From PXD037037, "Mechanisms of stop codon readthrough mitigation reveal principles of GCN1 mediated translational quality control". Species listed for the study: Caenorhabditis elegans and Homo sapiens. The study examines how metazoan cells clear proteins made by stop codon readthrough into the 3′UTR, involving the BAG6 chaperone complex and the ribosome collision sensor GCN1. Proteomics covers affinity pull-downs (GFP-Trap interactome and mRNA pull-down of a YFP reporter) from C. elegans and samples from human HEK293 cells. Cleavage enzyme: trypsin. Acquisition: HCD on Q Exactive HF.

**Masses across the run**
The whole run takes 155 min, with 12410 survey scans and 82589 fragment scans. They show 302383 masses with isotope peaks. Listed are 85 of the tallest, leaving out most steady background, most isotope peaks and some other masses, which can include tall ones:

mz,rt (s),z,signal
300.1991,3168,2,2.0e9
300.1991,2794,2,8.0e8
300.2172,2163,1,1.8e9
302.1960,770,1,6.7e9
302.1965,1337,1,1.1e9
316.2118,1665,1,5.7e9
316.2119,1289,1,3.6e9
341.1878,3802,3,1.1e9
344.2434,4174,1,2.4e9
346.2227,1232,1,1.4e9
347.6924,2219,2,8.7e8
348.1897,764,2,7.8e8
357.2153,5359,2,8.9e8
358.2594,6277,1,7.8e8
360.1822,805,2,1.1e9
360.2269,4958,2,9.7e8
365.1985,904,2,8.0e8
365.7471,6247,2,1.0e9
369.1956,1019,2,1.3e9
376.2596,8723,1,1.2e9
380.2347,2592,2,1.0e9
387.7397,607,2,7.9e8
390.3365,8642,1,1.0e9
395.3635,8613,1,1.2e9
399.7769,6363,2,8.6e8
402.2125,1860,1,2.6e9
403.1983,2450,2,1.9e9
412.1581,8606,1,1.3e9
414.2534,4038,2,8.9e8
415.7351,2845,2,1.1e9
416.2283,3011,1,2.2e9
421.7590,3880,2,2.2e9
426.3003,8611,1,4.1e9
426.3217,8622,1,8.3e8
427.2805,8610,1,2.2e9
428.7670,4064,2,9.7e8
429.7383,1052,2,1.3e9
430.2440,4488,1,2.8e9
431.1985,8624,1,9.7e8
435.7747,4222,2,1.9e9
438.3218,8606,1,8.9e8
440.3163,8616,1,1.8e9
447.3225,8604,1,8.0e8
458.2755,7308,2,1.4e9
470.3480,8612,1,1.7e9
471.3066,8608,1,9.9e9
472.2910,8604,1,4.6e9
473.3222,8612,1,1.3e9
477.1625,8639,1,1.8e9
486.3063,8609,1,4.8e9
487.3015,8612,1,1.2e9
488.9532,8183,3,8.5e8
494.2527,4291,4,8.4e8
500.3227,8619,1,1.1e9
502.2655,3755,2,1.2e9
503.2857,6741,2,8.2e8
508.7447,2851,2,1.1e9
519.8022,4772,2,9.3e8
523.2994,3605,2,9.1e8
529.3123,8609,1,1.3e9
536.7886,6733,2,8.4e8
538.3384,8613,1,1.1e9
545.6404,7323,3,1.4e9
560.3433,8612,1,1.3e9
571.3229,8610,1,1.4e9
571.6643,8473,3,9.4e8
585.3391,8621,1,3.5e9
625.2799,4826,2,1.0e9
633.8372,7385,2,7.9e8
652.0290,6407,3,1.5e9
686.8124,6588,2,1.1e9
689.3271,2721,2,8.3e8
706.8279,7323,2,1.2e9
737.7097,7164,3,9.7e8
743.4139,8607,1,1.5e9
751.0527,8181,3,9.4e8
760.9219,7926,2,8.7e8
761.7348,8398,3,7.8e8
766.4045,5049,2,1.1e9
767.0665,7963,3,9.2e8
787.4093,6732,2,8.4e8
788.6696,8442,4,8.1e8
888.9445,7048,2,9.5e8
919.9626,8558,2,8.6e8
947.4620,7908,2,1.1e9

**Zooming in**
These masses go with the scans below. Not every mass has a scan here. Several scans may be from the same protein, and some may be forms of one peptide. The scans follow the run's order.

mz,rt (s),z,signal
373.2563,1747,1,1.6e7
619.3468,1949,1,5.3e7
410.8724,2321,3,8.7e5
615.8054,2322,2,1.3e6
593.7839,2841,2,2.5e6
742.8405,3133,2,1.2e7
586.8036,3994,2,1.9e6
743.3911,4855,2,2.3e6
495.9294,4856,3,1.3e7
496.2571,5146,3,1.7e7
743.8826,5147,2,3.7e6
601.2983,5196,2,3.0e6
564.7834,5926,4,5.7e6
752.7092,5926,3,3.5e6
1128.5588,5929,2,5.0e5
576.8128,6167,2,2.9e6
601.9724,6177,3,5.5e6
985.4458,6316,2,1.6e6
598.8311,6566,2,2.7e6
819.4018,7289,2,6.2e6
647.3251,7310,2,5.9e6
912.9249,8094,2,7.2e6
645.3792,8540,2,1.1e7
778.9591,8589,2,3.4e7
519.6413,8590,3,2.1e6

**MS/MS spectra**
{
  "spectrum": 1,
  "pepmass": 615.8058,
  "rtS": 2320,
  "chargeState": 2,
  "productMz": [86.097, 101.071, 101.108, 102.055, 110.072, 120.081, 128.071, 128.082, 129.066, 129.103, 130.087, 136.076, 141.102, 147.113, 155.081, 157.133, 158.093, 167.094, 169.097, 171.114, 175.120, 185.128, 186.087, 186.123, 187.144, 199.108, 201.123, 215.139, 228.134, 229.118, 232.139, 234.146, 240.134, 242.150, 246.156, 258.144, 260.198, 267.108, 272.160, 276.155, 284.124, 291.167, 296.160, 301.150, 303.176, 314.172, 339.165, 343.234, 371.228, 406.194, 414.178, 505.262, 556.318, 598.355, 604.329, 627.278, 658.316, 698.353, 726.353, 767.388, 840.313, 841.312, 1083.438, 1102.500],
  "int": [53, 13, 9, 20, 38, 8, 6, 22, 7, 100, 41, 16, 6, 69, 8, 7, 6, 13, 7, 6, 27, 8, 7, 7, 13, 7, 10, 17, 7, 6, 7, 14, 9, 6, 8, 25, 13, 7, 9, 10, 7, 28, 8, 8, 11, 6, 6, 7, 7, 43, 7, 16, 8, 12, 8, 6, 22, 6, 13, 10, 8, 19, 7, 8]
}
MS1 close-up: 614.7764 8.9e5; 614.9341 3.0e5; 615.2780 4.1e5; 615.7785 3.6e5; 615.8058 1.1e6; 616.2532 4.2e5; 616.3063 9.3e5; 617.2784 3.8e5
Interpreted peaks: 147.11 -> y1 +K, 234.15 -> y2 +S, 291.17 -> y3 +G, 406.19 -> y4 +N[+0.9840], 505.26 -> y5 +V, 604.33 -> y6 +V, 767.39 -> y7 +Y, 1102.50 -> y10 +GDY, 186.12 -> b2 +KG, 301.15 -> b3 +D, 627.28 -> b5 +YY, 726.35 -> b6 +V, 129.10 -> y1-H2O, 130.09 -> y1-NH3, 169.10 -> b2-NH3, 284.12 -> b3-NH3, 101.11 -> a1, 698.35 -> a6, 314.17 -> int VVN[+0.9840], 136.08 -> immonium Y
Putative peptide: KGDYYVVN[+0.9840]GSK [0.99]
Protein: Isobutyryl-CoA dehydrogenase, mitochondrial (acdh-9, Q95YB2)

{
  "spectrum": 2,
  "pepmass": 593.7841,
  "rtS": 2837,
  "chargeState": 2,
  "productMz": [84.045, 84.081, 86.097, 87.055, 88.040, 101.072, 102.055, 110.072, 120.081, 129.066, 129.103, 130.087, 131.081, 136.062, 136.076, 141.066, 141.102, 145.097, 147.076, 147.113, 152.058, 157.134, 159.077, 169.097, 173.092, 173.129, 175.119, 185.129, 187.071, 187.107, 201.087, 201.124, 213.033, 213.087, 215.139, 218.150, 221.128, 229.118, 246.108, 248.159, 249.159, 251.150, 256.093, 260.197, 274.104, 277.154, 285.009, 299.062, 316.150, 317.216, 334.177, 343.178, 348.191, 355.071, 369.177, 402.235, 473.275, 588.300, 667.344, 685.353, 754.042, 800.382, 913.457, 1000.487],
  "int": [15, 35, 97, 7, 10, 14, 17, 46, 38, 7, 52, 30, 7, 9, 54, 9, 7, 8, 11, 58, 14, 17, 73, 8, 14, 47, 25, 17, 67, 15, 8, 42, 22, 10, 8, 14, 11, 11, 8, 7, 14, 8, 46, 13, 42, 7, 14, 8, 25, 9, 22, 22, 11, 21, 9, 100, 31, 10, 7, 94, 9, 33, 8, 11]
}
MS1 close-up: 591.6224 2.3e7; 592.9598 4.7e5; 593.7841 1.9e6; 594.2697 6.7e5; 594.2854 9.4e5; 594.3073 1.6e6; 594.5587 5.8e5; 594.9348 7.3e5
Interpreted peaks: 147.11 -> y1 +K, 248.16 -> y2 +T, 402.24 -> y4 +PG, 473.28 -> y5 +A, 588.30 -> y6 +D, 685.35 -> y7 +P, 343.18 -> y7^2+, 800.38 -> y8 +D, 913.46 -> y9 +L, 1000.49 -> y10 +S, 187.07 -> b2 +DA, 274.10 -> b3 +S, 129.10 -> y1-H2O, 130.09 -> y1-NH3, 667.34 -> y7-H2O, 334.18 -> y7-H2O^2+, 256.09 -> b3-H2O, 369.18 -> b4-H2O, 88.04 -> a1, 159.08 -> a2, 246.11 -> a3, 141.10 -> int AP-CO, 169.10 -> int AP, 173.13 -> int SL-CO, 201.12 -> int SL, 213.09 -> int DP, 229.12 -> int LD, 316.15 -> int SLD, 84.08 -> immonium K-NH3, 86.10 -> immonium L/I
Putative peptide: DASLDPDAPGTK [0.99]
Protein: Nuclear pore complex protein 5 (npp-5, Q19131)

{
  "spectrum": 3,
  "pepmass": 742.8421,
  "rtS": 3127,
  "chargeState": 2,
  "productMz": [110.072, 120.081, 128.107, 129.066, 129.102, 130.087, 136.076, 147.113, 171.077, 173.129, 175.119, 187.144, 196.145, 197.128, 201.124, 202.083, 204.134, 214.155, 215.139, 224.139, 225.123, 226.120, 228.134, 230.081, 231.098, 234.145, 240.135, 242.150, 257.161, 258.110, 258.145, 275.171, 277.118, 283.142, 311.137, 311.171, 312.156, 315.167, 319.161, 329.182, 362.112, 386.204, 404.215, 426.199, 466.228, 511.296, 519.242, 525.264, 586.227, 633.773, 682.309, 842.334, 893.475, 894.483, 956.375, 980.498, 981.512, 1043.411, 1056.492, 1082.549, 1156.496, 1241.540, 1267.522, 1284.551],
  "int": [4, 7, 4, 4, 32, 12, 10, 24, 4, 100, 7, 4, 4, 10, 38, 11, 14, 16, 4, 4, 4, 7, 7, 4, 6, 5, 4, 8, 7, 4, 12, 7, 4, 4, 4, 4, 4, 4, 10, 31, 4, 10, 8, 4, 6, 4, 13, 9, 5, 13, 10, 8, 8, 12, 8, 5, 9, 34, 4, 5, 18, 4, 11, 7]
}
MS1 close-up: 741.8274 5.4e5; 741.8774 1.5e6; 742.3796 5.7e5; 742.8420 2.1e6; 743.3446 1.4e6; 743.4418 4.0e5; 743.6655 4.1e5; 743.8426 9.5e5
Interpreted peaks: 147.11 -> y1 +K, 275.17 -> y2 +Q, 404.22 -> y3 +E, 519.24 -> y4 +D, 682.31 -> y5 +Y, 842.33 -> y6 +C[+57.0215], 956.38 -> y7 +N, 1043.41 -> y8 +S, 1156.50 -> y9 +L, 1284.55 -> y10 +Q, 201.12 -> b2 +TV, 329.18 -> b3 +Q, 129.10 -> y1-H2O, 130.09 -> y1-NH3, 257.16 -> y2-H2O, 258.15 -> y2-NH3, 386.20 -> y3-H2O, 1267.52 -> y10-NH3, 633.77 -> y10-H2O^2+, 311.17 -> b3-H2O, 312.16 -> b3-NH3, 173.13 -> a2, 202.08 -> int SN, 214.16 -> int QL-CO, 228.13 -> int VQ, 242.15 -> int QL, 258.11 -> int EQ, 315.17 -> int LSN, 362.11 -> int SNC[+57.0215], 136.08 -> immonium Y
Putative peptide: TVQLSNC[+57.0215]YDEQK [0.99]
Protein: Uncharacterized protein Y92H12BR.3 (Y92H12BR.3, Q9BPN8)

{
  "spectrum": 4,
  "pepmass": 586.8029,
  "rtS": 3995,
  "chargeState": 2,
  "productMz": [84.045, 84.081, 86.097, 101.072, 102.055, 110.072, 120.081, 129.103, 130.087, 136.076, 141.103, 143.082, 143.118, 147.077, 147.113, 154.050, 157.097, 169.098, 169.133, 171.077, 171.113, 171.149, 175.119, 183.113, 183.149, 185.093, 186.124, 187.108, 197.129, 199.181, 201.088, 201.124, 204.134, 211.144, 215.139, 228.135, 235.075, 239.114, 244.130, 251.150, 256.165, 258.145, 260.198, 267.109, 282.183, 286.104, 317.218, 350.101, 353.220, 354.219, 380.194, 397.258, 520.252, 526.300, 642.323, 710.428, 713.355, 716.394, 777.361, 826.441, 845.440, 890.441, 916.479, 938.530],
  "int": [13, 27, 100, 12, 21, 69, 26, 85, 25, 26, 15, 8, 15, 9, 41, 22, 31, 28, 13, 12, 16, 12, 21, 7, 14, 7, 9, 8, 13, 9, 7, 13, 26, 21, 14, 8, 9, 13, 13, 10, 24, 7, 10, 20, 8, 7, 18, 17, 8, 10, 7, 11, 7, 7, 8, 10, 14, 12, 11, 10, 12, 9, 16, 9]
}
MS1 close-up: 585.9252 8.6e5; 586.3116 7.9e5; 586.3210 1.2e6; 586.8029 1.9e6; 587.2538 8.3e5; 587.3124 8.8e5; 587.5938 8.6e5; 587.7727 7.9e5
Interpreted peaks: 147.11 -> y1 +K, 260.20 -> y2 +L, 397.26 -> y3 +H, 526.30 -> y4 +E, 710.43 -> y6 +AI, 938.53 -> y8 +DL, 235.08 -> b2 +SM[+15.9949], 350.10 -> b3 +D, 129.10 -> y1-H2O, 130.09 -> y1-NH3, 171.08 -> b2-CH4SO, 286.10 -> b3-CH4SO, 380.19 -> int IEH, 84.05 -> immonium E-H2O, 84.08 -> immonium K-NH3, 86.10 -> immonium L/I, 102.06 -> immonium E, 110.07 -> immonium H
Putative peptide: SM[+15.9949]DLAIEHLK [0.99]
Protein: Isobutyryl-CoA dehydrogenase, mitochondrial (acdh-9, Q95YB2)
Likely also present: GVVAEGNEVLGK (2+, m/z 586.32): 157.10 -> b2, 204.13 -> y2, 256.17 -> b3, 317.22 -> y3, 716.39 -> y7, 845.44 -> y8, 916.48 -> y9

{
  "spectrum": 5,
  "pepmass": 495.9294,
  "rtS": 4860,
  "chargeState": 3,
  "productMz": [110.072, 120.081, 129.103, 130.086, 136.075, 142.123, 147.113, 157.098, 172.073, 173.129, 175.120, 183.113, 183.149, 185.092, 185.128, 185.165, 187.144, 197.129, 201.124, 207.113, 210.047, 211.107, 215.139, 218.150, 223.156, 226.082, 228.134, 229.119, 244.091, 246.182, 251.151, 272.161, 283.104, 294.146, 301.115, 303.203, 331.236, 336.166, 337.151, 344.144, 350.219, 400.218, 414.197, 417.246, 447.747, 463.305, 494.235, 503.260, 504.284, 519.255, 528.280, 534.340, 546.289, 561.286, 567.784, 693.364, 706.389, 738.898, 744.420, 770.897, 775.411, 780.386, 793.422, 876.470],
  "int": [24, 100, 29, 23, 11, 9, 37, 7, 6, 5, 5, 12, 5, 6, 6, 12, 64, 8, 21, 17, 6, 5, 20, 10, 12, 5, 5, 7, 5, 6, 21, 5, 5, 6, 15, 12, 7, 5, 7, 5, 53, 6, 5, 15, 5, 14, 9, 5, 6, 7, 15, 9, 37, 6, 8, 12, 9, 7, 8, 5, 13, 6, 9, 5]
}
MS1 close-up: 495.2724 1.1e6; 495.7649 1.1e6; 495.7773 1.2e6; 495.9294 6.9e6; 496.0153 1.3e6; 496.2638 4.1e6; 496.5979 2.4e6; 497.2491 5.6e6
Interpreted peaks: 147.11 -> y1 +K, 246.18 -> y2 +V, 303.20 -> y3 +G, 417.25 -> y4 +N, 546.29 -> y5 +E, 693.36 -> y6 +F, 780.39 -> y7 +S, 350.22 -> b3 +VIH, 463.31 -> b4 +I, 534.34 -> b5 +A, 706.39 -> b7 +GD, 793.42 -> b8 +S, 129.10 -> y1-H2O, 130.09 -> y1-NH3, 400.22 -> y4-NH3, 528.28 -> y5-H2O, 775.41 -> b8-H2O, 185.17 -> a2, 157.10 -> int GV, 172.07 -> int NG, 185.13 -> int IA, 223.16 -> int IH-CO, 226.08 -> int EN-H2O, 244.09 -> int EN, 251.15 -> int IH, 283.10 -> int ENG-H2O, 301.12 -> int ENG, 110.07 -> immonium H, 120.08 -> immonium F
Putative peptide: VIHIAGDSFENGVK [0.99]
Protein: Uncharacterized protein Y92H12BR.3 (Y92H12BR.3, Q9BPN8)

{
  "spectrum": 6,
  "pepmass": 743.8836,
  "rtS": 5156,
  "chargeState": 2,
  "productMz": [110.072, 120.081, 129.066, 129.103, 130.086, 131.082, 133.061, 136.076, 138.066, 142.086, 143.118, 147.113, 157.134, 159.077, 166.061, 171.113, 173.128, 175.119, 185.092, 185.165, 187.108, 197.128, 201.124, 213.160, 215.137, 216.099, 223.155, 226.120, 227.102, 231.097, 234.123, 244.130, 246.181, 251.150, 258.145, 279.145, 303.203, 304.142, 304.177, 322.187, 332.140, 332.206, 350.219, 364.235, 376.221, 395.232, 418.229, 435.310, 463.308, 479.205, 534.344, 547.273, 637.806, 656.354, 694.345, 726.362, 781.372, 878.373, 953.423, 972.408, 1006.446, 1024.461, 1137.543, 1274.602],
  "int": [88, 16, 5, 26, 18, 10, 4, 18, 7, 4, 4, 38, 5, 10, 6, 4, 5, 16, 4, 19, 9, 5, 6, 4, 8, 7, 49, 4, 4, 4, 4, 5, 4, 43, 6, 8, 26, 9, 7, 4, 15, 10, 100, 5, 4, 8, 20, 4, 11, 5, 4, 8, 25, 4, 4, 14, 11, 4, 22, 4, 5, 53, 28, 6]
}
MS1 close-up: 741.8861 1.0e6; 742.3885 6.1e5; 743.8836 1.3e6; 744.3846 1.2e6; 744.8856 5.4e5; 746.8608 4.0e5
Compared with scan 5, the neutral mass is about 0.99 Da heavier. Shared peaks include scan 5's b3, b4, b5, y1, y2 and y3. Shifted by that mass: that scan's y4 to 418.23, y5 to 547.27, y6 to 694.35, y7 to 781.37.
Interpreted peaks: 147.11 -> y1 +K, 246.18 -> y2 +V, 303.20 -> y3 +G, 418.23 -> y4 +N[+0.9840], 547.27 -> y5 +E, 694.35 -> y6 +F, 781.37 -> y7 +S, 953.42 -> y9 +GD, 1024.46 -> y10 +A, 1137.54 -> y11 +I, 1274.60 -> y12 +H, 637.81 -> y12^2+, 213.16 -> b2 +VI, 350.22 -> b3 +H, 463.31 -> b4 +I, 534.34 -> b5 +A, 129.10 -> y1-H2O, 130.09 -> y1-NH3, 1006.45 -> y10-H2O, 332.21 -> b3-H2O, 185.17 -> a2, 435.31 -> a4, 129.07 -> int AG, 223.16 -> int IH-CO, 251.15 -> int IH, 322.19 -> int HIA, 364.24 -> int IHI, 110.07 -> immonium H, 120.08 -> immonium F
Putative peptide: VIHIAGDSFEN[+0.9840]GVK [0.99]
Protein: Uncharacterized protein Y92H12BR.3 (Y92H12BR.3, Q9BPN8)

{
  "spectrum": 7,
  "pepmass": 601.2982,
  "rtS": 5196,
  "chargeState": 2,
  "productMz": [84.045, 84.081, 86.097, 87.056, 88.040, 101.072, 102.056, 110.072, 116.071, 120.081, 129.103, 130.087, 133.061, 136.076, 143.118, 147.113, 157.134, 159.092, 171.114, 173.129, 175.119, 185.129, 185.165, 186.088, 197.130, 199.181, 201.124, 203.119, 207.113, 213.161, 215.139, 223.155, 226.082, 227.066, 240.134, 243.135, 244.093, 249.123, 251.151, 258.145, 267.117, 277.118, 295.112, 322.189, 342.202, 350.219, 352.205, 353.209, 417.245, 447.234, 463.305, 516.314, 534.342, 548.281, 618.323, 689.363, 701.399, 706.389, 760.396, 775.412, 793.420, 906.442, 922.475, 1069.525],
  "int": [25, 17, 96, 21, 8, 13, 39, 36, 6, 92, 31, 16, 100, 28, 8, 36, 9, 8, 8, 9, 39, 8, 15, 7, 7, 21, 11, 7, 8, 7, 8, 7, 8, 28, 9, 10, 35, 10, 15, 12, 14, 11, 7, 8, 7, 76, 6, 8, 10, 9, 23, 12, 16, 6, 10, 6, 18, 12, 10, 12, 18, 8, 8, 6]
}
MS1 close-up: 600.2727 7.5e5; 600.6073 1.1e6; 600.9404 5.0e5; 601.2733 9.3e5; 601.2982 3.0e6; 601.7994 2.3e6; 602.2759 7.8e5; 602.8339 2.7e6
Compared with scan 5, the neutral mass is about 284.18 Da lighter. Shared peaks include scan 5's b3, b4, b5, b7 and b8. Moved by the same mass: scan 5's y4 to 133.06 (y1 here).
Interpreted peaks: 133.06 -> y1 +N, 213.16 -> b2 +VI, 350.22 -> b3 +H, 463.31 -> b4 +I, 534.34 -> b5 +A, 706.39 -> b7 +GD, 793.42 -> b8 +S, 1069.53 -> b10 +FE, 244.09 -> y2-H2O, 775.41 -> b8-H2O, 922.48 -> b9-H2O, 185.17 -> a2, 157.13 -> int IA-CO, 185.13 -> int IA, 223.16 -> int IH-CO, 249.12 -> int FE-CO, 251.15 -> int IH, 277.12 -> int FE, 322.19 -> int HIA, 84.05 -> immonium E-H2O, 86.10 -> immonium L/I, 87.06 -> immonium N, 88.04 -> immonium D, 102.06 -> immonium E, 110.07 -> immonium H, 120.08 -> immonium F
Putative peptide: VIHIAGDSFEN [0.99]
Protein: Uncharacterized protein Y92H12BR.3 (Y92H12BR.3, Q9BPN8)

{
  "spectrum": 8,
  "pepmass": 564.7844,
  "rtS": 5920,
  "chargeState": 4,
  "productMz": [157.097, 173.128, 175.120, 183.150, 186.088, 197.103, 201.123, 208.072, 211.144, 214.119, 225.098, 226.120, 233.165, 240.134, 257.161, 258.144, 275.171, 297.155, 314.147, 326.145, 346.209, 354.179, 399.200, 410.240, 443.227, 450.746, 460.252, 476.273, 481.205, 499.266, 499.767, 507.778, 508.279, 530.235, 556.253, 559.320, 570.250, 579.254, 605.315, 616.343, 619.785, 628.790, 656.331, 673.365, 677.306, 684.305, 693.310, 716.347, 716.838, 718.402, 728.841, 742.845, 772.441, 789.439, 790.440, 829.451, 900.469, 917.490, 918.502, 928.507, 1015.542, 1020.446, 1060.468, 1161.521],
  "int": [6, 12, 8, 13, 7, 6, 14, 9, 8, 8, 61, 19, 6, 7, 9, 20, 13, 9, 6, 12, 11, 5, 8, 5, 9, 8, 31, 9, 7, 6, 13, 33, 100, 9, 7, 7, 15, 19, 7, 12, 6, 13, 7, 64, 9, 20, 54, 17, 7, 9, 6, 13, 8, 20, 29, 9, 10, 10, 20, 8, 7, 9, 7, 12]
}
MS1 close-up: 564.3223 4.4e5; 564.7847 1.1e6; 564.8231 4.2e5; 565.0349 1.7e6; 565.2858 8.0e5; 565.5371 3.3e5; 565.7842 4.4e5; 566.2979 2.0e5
Interpreted peaks: 275.17 -> y2 +QK, 346.21 -> y3 +A, 460.25 -> y4 +N, 559.32 -> y5 +V, 616.34 -> y6 +G, 673.37 -> y7 +G, 772.44 -> y8 +V, 225.10 -> b2 +SH, 326.15 -> b3 +T, 530.24 -> b5 +GF, 677.31 -> b6 +F, 1020.45 -> b9 +VED, 579.25 -> b10^2+ +H, 628.79 -> b11^2+ +V, 693.31 -> b12^2+ +E, 742.85 -> b13^2+ +V, 257.16 -> y2-H2O, 258.14 -> y2-NH3, 443.23 -> y4-NH3, 656.33 -> y7-NH3, 570.25 -> b10-H2O^2+, 619.79 -> b11-H2O^2+, 684.31 -> b12-H2O^2+, 197.10 -> a2, 157.10 -> int VG, 186.09 -> int NA, 214.12 -> int VN, 314.15 -> int NAQ, 481.21 -> int VEDH
Putative peptide: SHTGFFVEDHVEVVGGVNAQK [0.99]
Protein: Uncharacterized protein Y92H12BR.3 (Y92H12BR.3, Q9BPN8)
Likely also present: LPQALESLEK (2+, m/z 564.32): 211.14 -> b2, 410.24 -> b4, 476.27 -> y4, 605.32 -> y5, 718.40 -> y6, 789.44 -> y7, 917.49 -> y8

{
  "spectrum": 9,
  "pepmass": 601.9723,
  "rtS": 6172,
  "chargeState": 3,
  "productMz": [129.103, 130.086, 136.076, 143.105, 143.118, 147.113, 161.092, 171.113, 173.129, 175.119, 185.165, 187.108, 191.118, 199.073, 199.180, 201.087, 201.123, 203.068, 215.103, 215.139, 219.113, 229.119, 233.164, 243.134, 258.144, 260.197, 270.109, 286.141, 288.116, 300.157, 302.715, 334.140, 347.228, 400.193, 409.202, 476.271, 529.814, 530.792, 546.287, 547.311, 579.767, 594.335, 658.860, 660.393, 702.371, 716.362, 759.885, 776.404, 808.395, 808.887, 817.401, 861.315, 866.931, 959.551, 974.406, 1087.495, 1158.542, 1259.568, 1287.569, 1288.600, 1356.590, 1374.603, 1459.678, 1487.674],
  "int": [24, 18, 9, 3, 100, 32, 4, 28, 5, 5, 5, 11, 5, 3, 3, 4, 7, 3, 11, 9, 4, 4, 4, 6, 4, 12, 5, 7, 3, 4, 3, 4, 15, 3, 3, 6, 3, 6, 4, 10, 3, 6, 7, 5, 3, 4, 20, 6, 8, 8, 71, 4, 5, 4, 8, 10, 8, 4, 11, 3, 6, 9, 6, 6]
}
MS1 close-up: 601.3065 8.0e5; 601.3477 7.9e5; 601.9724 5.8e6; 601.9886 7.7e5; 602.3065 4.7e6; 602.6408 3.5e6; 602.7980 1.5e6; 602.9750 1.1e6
Interpreted peaks: 147.11 -> y1 +K, 260.20 -> y2 +L, 347.23 -> y3 +S, 476.27 -> y4 +E, 547.31 -> y5 +A, 660.39 -> y6 +L, 529.81 -> y9^2+ +REI, 594.34 -> y10^2+ +E, 658.86 -> y11^2+ +E, 716.36 -> y12^2+ +D, 759.89 -> y13^2+ +S, 817.40 -> y14^2+ +D, 866.93 -> y15^2+ +V, 171.11 -> b2 +AV, 286.14 -> b3 +D, 129.10 -> y1-H2O, 130.09 -> y1-NH3, 808.40 -> y14-H2O^2+, 808.89 -> y14-NH3^2+, 143.12 -> a2, 258.14 -> a3, 173.13 -> int SL-CO, 187.11 -> int VD-CO, 201.09 -> int AE, 201.12 -> int SL, 203.07 -> int DS, 215.10 -> int VD, 215.14 -> int EI-CO, 243.13 -> int EI
Putative peptide: AVDSDEEREILAESLK [0.99]
Protein: Nuclear pore complex protein 5 (npp-5, Q19131)

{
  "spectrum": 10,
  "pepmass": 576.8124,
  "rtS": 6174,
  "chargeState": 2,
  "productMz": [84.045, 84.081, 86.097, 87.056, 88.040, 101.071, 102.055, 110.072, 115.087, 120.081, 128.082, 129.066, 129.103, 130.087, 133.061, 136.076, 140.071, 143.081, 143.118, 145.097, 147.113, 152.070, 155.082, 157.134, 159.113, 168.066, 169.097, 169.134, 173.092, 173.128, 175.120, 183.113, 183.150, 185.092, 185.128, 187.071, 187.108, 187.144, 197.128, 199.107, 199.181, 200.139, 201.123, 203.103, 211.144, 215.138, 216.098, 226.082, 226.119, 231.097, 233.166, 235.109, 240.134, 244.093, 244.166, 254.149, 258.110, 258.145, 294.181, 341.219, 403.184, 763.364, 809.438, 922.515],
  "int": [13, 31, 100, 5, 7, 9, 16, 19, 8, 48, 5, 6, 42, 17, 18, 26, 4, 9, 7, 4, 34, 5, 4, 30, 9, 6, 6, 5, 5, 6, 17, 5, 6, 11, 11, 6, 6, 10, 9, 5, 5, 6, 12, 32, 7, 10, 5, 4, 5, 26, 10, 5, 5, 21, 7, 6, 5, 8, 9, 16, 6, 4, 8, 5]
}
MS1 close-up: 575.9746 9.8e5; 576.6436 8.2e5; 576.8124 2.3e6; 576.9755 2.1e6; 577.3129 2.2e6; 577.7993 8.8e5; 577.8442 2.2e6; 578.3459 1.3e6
Interpreted peaks: 147.11 -> y1 +K, 294.18 -> y2 +F, 809.44 -> y7, 922.52 -> y8 +L, 231.10 -> b2 +TE, 129.10 -> y1-H2O, 130.09 -> y1-NH3, 203.10 -> a2, 403.18 -> int TTAE, 84.05 -> immonium E-H2O, 84.08 -> immonium K-NH3, 86.10 -> immonium L/I, 102.06 -> immonium E, 120.08 -> immonium F
Putative peptide: TELTTAEIFK [0.60]
Protein: Uncharacterized protein Y92H12BR.3 (Y92H12BR.3, Q9BPN8), if the peptide is right

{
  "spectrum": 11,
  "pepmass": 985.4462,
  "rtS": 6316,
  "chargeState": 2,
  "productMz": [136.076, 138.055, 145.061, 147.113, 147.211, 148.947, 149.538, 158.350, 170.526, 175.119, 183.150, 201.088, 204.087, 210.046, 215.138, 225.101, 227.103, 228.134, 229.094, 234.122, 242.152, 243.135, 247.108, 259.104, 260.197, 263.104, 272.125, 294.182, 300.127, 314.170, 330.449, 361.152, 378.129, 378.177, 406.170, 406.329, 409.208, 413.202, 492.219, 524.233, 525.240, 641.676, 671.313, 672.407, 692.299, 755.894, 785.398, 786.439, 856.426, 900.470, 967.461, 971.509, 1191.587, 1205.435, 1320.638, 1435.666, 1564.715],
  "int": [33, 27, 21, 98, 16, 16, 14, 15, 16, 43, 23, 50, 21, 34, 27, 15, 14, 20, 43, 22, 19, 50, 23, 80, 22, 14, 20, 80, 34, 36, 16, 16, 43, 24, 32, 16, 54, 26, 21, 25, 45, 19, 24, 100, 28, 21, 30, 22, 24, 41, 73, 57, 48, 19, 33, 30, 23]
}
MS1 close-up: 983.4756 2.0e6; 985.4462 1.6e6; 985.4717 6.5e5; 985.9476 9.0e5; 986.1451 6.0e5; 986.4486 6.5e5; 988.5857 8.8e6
Interpreted peaks: 147.11 -> y1 +K, 260.20 -> y2 +I, 786.44 -> y7, 900.47 -> y8 +N, 971.51 -> y9 +A, 1191.59 -> y11 +GY, 1320.64 -> y12 +E, 1435.67 -> y13 +D, 1564.72 -> y14 +E, 145.06 -> b2 +SG, 259.10 -> b3 +N, 406.17 -> b4 +F, 378.18 -> a4, 300.13 -> int ANN, 413.20 -> int PSDL, 136.08 -> immonium Y
Putative peptide: SGNFEDEGYANNPSDLIK [0.99]
Protein: CBF1-interacting co-repressor CIR N-terminal domain-containing protein (cir-1, G5EBE3)

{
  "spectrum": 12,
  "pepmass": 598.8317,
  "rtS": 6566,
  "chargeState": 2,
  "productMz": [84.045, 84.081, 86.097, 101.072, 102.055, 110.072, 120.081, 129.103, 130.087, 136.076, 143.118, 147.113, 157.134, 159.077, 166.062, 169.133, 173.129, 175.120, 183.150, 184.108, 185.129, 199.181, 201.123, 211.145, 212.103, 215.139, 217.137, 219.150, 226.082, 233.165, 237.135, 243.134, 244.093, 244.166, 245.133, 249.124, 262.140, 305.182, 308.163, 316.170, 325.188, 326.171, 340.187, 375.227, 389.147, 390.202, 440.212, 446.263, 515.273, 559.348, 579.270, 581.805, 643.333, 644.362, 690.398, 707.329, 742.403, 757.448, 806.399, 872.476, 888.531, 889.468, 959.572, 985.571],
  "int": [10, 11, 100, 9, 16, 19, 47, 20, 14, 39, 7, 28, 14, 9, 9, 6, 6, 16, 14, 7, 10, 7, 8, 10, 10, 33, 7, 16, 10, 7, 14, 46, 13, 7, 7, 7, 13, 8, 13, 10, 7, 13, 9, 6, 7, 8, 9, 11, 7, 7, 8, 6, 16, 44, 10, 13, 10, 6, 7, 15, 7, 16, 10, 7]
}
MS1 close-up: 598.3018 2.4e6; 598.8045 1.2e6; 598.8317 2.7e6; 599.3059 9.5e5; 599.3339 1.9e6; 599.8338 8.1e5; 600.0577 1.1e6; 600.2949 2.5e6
Interpreted peaks: 147.11 -> y1 +K, 305.18 -> y3 +AS, 644.36 -> y6 +PLE, 757.45 -> y7 +I, 872.48 -> y8 +D, 212.10 -> b2 +NP, 325.19 -> b3 +L, 440.21 -> b4 +D, 129.10 -> y1-H2O, 130.09 -> y1-NH3, 308.16 -> b3-NH3, 184.11 -> a2, 326.17 -> int PLD, 340.19 -> int PLE, 84.05 -> immonium E-H2O, 84.08 -> immonium K-NH3, 86.10 -> immonium L/I, 102.06 -> immonium E
Putative peptide: NPLDIPLEASK [0.99]
Protein: Nuclear pore complex protein 5 (npp-5, Q19131)

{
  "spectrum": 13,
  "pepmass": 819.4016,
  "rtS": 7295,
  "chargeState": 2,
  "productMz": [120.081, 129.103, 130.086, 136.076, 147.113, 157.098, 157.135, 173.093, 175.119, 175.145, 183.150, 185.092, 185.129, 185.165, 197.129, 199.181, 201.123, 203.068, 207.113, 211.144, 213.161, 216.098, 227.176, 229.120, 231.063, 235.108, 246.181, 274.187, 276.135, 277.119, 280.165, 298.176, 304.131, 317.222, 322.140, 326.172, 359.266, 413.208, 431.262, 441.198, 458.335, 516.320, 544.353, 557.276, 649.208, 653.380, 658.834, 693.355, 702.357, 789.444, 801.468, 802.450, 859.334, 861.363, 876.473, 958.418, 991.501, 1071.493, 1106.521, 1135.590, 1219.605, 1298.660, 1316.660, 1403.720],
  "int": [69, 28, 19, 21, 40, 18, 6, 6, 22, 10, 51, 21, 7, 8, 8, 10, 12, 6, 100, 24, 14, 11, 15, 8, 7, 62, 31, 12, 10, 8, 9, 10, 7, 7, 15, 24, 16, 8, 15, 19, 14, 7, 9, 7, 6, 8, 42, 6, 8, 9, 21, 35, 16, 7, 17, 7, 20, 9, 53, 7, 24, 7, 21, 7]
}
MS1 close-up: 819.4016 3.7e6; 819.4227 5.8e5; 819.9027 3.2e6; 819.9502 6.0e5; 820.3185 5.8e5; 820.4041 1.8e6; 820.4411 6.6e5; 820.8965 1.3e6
Interpreted peaks: 147.11 -> y1 +K, 246.18 -> y2 +V, 359.27 -> y3 +L, 458.34 -> y4 +V, 789.44 -> y7 +SED, 876.47 -> y8 +S, 991.50 -> y9 +D, 1106.52 -> y10 +D, 1219.61 -> y11 +L, 1316.66 -> y12 +P, 658.83 -> y12^2+, 702.36 -> y13^2+ +S, 235.11 -> b2 +SF, 322.14 -> b3 +S, 129.10 -> y1-H2O, 130.09 -> y1-NH3, 1298.66 -> y12-H2O, 304.13 -> b3-H2O, 207.11 -> a2, 157.10 -> int SP-CO, 183.15 -> int PL-CO, 185.09 -> int SP, 185.17 -> int VL-CO, 201.12 -> int LD-CO, 203.07 -> int DS, 211.14 -> int PL, 213.16 -> int VL, 229.12 -> int LD, 231.06 -> int DD, 280.17 -> int SPL-H2O, 298.18 -> int SPL, 326.17 -> int PLD, 441.20 -> int PLDD, 120.08 -> immonium F
Putative peptide: SFSPLDDSSEDVLVK [0.99]
Protein: Uncharacterized protein Y92H12BR.3 (Y92H12BR.3, Q9BPN8)

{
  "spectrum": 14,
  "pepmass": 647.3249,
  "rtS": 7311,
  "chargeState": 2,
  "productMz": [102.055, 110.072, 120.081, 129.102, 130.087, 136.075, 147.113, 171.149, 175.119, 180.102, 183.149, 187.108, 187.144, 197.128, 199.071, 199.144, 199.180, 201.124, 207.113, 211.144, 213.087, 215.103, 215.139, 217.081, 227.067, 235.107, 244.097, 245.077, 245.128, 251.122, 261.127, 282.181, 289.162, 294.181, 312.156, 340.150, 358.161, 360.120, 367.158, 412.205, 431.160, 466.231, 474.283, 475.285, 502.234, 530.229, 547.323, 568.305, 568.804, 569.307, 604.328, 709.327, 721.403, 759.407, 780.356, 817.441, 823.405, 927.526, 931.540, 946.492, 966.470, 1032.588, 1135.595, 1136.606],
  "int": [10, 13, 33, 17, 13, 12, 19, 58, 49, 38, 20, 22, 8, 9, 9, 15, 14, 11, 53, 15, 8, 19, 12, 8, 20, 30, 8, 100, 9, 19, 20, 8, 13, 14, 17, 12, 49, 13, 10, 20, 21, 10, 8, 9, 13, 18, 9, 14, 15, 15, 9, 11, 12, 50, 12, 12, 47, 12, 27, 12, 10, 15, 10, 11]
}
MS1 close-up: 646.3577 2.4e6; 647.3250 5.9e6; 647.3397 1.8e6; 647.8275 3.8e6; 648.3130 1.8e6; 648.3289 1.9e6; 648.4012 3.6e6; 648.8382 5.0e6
Interpreted peaks: 147.11 -> y1 +K, 294.18 -> y2 +F, 823.41 -> y7, 412.21 -> y7^2+, 245.08 -> b2 +ED, 358.16 -> b3 +L, 129.10 -> y1-H2O, 130.09 -> y1-NH3, 547.32 -> y5-CH4SO, 709.33 -> y6-NH3, 759.41 -> y7-CH4SO, 227.07 -> b2-H2O, 340.15 -> b3-H2O, 102.06 -> a1, 217.08 -> a2, 360.12 -> int PDM[+15.9949], 431.16 -> int PDM[+15.9949]A, 530.23 -> int PDM[+15.9949]AV, 120.08 -> immonium F
Putative peptide: EDLLPDM[+15.9949]AVFK [0.99]
Protein: Isobutyryl-CoA dehydrogenase, mitochondrial (acdh-9, Q95YB2)

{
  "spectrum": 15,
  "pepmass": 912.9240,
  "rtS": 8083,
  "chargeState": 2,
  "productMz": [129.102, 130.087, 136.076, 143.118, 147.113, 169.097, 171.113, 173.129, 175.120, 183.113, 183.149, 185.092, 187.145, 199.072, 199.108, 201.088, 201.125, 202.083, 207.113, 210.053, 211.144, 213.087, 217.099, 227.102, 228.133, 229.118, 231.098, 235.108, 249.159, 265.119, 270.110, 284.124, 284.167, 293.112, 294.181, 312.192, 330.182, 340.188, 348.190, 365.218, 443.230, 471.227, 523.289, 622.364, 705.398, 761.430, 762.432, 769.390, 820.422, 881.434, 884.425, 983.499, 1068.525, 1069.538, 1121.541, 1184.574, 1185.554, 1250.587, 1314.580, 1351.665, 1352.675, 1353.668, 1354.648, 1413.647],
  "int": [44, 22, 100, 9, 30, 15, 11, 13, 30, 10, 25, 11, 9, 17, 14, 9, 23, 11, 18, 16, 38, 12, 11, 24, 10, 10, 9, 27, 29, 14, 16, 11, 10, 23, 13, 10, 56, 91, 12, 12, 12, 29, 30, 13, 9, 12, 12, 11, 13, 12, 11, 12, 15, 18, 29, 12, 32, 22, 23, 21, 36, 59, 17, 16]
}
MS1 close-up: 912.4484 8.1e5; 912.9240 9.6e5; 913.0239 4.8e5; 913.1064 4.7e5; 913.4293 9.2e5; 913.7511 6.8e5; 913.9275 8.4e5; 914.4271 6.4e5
Interpreted peaks: 147.11 -> y1 +K, 294.18 -> y2 +F, 365.22 -> y3 +A, 523.29 -> y5 +GT, 622.36 -> y6 +V, 769.39 -> y7 +M[+15.9949], 884.43 -> y8 +D, 983.50 -> y9 +V, 1185.55 -> y11 +SD, 1314.58 -> y12 +E, 235.11 -> b2 +FS, 348.19 -> b3 +L, 129.10 -> y1-H2O, 130.09 -> y1-NH3, 705.40 -> y7-CH4SO, 820.42 -> y8-CH4SO, 1121.54 -> y11-CH4SO, 1250.59 -> y12-CH4SO, 1413.65 -> y13-CH4SO, 217.10 -> b2-H2O, 330.18 -> b3-H2O, 207.11 -> a2, 136.08 -> immonium Y
Putative peptide: FSLYESDVDM[+15.9949]VGTAFK [0.99]
Protein: Uncharacterized protein Y92H12BR.3 (Y92H12BR.3, Q9BPN8)

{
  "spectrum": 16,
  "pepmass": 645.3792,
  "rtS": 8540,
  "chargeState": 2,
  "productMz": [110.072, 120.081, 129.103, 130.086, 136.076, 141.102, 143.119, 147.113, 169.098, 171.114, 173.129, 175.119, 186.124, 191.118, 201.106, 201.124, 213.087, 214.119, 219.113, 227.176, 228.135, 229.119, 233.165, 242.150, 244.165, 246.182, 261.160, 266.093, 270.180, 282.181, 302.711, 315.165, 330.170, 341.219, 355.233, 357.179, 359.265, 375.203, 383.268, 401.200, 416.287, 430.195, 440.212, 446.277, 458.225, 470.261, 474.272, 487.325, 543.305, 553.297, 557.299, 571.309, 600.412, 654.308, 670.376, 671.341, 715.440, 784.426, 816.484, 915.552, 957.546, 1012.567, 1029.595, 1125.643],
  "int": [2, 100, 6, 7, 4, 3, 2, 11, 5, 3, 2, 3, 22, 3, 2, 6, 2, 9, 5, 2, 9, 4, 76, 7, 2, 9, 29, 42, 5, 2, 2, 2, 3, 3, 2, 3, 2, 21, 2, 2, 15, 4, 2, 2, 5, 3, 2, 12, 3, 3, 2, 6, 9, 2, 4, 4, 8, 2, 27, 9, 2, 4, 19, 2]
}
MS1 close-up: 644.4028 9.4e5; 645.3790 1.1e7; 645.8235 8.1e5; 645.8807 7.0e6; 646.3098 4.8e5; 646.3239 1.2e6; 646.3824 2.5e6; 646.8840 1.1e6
Interpreted peaks: 147.11 -> y1 +K, 246.18 -> y2 +V, 359.27 -> y3 +L, 416.29 -> y4 +G, 487.33 -> y5 +A, 600.41 -> y6 +I, 715.44 -> y7 +D, 816.48 -> y8 +T, 915.55 -> y9 +V, 1029.60 -> y10 +N, 261.16 -> b2 +FL, 375.20 -> b3 +N, 474.27 -> b4 +V, 129.10 -> y1-H2O, 130.09 -> y1-NH3, 1012.57 -> y10-NH3, 233.17 -> a2, 446.28 -> a4, 143.12 -> int GL-CO, 171.11 -> int GL, 173.13 -> int VT-CO, 186.12 -> int NV-CO, 201.12 -> int VT, 214.12 -> int NV, 228.14 -> int LN, 229.12 -> int DI, 242.15 -> int IAG, 270.18 -> int GLV, 315.17 -> int NVT, 341.22 -> int AGLV, 355.23 -> int IAGL, 357.18 -> int DIAG, 430.20 -> int NVTD, 120.08 -> immonium F
Putative peptide: FLNVTDIAGLVK [0.99]
Protein: Obg-like ATPase 1 (ola-1, P91917)

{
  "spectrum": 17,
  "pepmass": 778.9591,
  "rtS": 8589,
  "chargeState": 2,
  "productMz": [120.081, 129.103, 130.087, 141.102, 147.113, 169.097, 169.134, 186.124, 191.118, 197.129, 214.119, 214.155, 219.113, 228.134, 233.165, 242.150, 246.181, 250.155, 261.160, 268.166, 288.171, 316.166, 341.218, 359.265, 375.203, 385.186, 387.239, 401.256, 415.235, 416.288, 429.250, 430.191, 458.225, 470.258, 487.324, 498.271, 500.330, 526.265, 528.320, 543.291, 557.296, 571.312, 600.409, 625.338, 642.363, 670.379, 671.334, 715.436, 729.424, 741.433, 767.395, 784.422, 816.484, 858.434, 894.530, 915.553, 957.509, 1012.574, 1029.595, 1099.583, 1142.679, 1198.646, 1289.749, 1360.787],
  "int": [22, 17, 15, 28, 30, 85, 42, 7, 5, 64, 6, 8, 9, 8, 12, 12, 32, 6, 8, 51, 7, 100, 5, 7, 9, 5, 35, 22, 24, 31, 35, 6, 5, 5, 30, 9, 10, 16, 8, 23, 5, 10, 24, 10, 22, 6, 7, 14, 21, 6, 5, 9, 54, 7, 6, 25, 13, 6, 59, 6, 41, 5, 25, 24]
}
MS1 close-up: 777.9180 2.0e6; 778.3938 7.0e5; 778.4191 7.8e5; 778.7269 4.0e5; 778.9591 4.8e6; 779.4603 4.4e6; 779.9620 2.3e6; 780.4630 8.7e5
Against scan 16, this peptide measures about 267.16 Da heavier. Shared peaks include scan 16's y3, y4, y5, y6, y7, y8, y9 and y10. Shifted by that mass: that scan's b2 to 528.32 (b5 here), b3 to 642.36 (b6 here), b4 to 741.43 (b7 here).
Interpreted peaks: 147.11 -> y1 +K, 246.18 -> y2 +V, 359.27 -> y3 +L, 416.29 -> y4 +G, 487.32 -> y5 +A, 600.41 -> y6 +I, 715.44 -> y7 +D, 816.48 -> y8 +T, 915.55 -> y9 +V, 1029.60 -> y10 +N, 1142.68 -> y11 +L, 1289.75 -> y12 +F, 1360.79 -> y13 +A, 729.42 -> y14^2+ +P, 197.13 -> b2 +VP, 268.17 -> b3 +A, 415.24 -> b4 +F, 528.32 -> b5 +L, 642.36 -> b6 +N, 741.43 -> b7 +V, 957.51 -> b9 +TD, 1198.65 -> b12 +IAG, 129.10 -> y1-H2O, 130.09 -> y1-NH3, 1012.57 -> y10-NH3, 250.16 -> b3-H2O, 625.34 -> b6-NH3, 169.13 -> a2, 387.24 -> a4, 141.10 -> int PA-CO, 169.10 -> int PA, 186.12 -> int NV-CO, 191.12 -> int AF-CO, 214.12 -> int NV, 219.11 -> int AF, 228.13 -> int LN, 233.17 -> int FL-CO, 242.15 -> int IAG, 261.16 -> int FL, 316.17 -> int PAF, 341.22 -> int AGLV, 375.20 -> int FLN, 429.25 -> int PAFL, 430.19 -> int NVTD, 543.29 -> int PAFLN, 120.08 -> immonium F
Putative peptide: VPAFLNVTDIAGLVK [0.99]
Protein: Obg-like ATPase 1 (ola-1, P91917)

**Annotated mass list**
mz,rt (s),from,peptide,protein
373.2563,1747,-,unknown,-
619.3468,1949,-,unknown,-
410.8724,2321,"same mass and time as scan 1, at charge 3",KGDYYVVN[+0.9840]GSK,acdh-9
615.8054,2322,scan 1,KGDYYVVN[+0.9840]GSK,acdh-9
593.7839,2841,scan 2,DASLDPDAPGTK,npp-5
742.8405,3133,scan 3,TVQLSNC[+57.0215]YDEQK,Y92H12BR.3
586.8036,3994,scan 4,SM[+15.9949]DLAIEHLK,acdh-9
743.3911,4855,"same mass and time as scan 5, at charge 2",VIHIAGDSFENGVK,Y92H12BR.3
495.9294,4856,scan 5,VIHIAGDSFENGVK,Y92H12BR.3
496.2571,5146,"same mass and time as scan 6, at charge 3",VIHIAGDSFEN[+0.9840]GVK,Y92H12BR.3
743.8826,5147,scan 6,VIHIAGDSFEN[+0.9840]GVK,Y92H12BR.3
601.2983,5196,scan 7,VIHIAGDSFEN,Y92H12BR.3
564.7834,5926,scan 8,SHTGFFVEDHVEVVGGVNAQK,Y92H12BR.3
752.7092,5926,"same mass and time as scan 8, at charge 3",SHTGFFVEDHVEVVGGVNAQK,Y92H12BR.3
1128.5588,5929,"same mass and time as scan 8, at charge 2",SHTGFFVEDHVEVVGGVNAQK,Y92H12BR.3
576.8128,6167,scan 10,TELTTAEIFK (uncertain),"Y92H12BR.3, if the peptide is right"
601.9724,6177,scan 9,AVDSDEEREILAESLK,npp-5
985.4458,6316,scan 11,SGNFEDEGYANNPSDLIK,cir-1
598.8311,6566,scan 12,NPLDIPLEASK,npp-5
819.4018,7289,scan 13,SFSPLDDSSEDVLVK,Y92H12BR.3
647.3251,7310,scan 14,EDLLPDM[+15.9949]AVFK,acdh-9
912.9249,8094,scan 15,FSLYESDVDM[+15.9949]VGTAFK,Y92H12BR.3
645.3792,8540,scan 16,FLNVTDIAGLVK,ola-1
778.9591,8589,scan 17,VPAFLNVTDIAGLVK,ola-1
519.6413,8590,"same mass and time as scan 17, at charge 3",VPAFLNVTDIAGLVK,ola-1

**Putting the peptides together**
- Scans 1, 4 and 14: 3 peptides of Isobutyryl-CoA dehydrogenase, mitochondrial (acdh-9, Q95YB2). These scans cover residues 129-139, 165-175 and 279-288 of its 409 residues.
- Scans 2, 9 and 12: 3 peptides of Nuclear pore complex protein 5 (npp-5, Q19131). These scans cover residues 195-206, 255-265 and 484-499 of its 813 residues.
- Scans 3, 5, 6, 7, 8, 13 and 15: 6 peptides of Uncharacterized protein Y92H12BR.3 (Y92H12BR.3, Q9BPN8). These scans cover residues 147-167, 292-305, 340-354, 376-391 and 447-458 of its 637 residues. Scan 10 may belong here too.
- Scans 16 and 17: 2 peptides of Obg-like ATPase 1 (ola-1, P91917). These scans cover residues 83-97 of its 395 residues.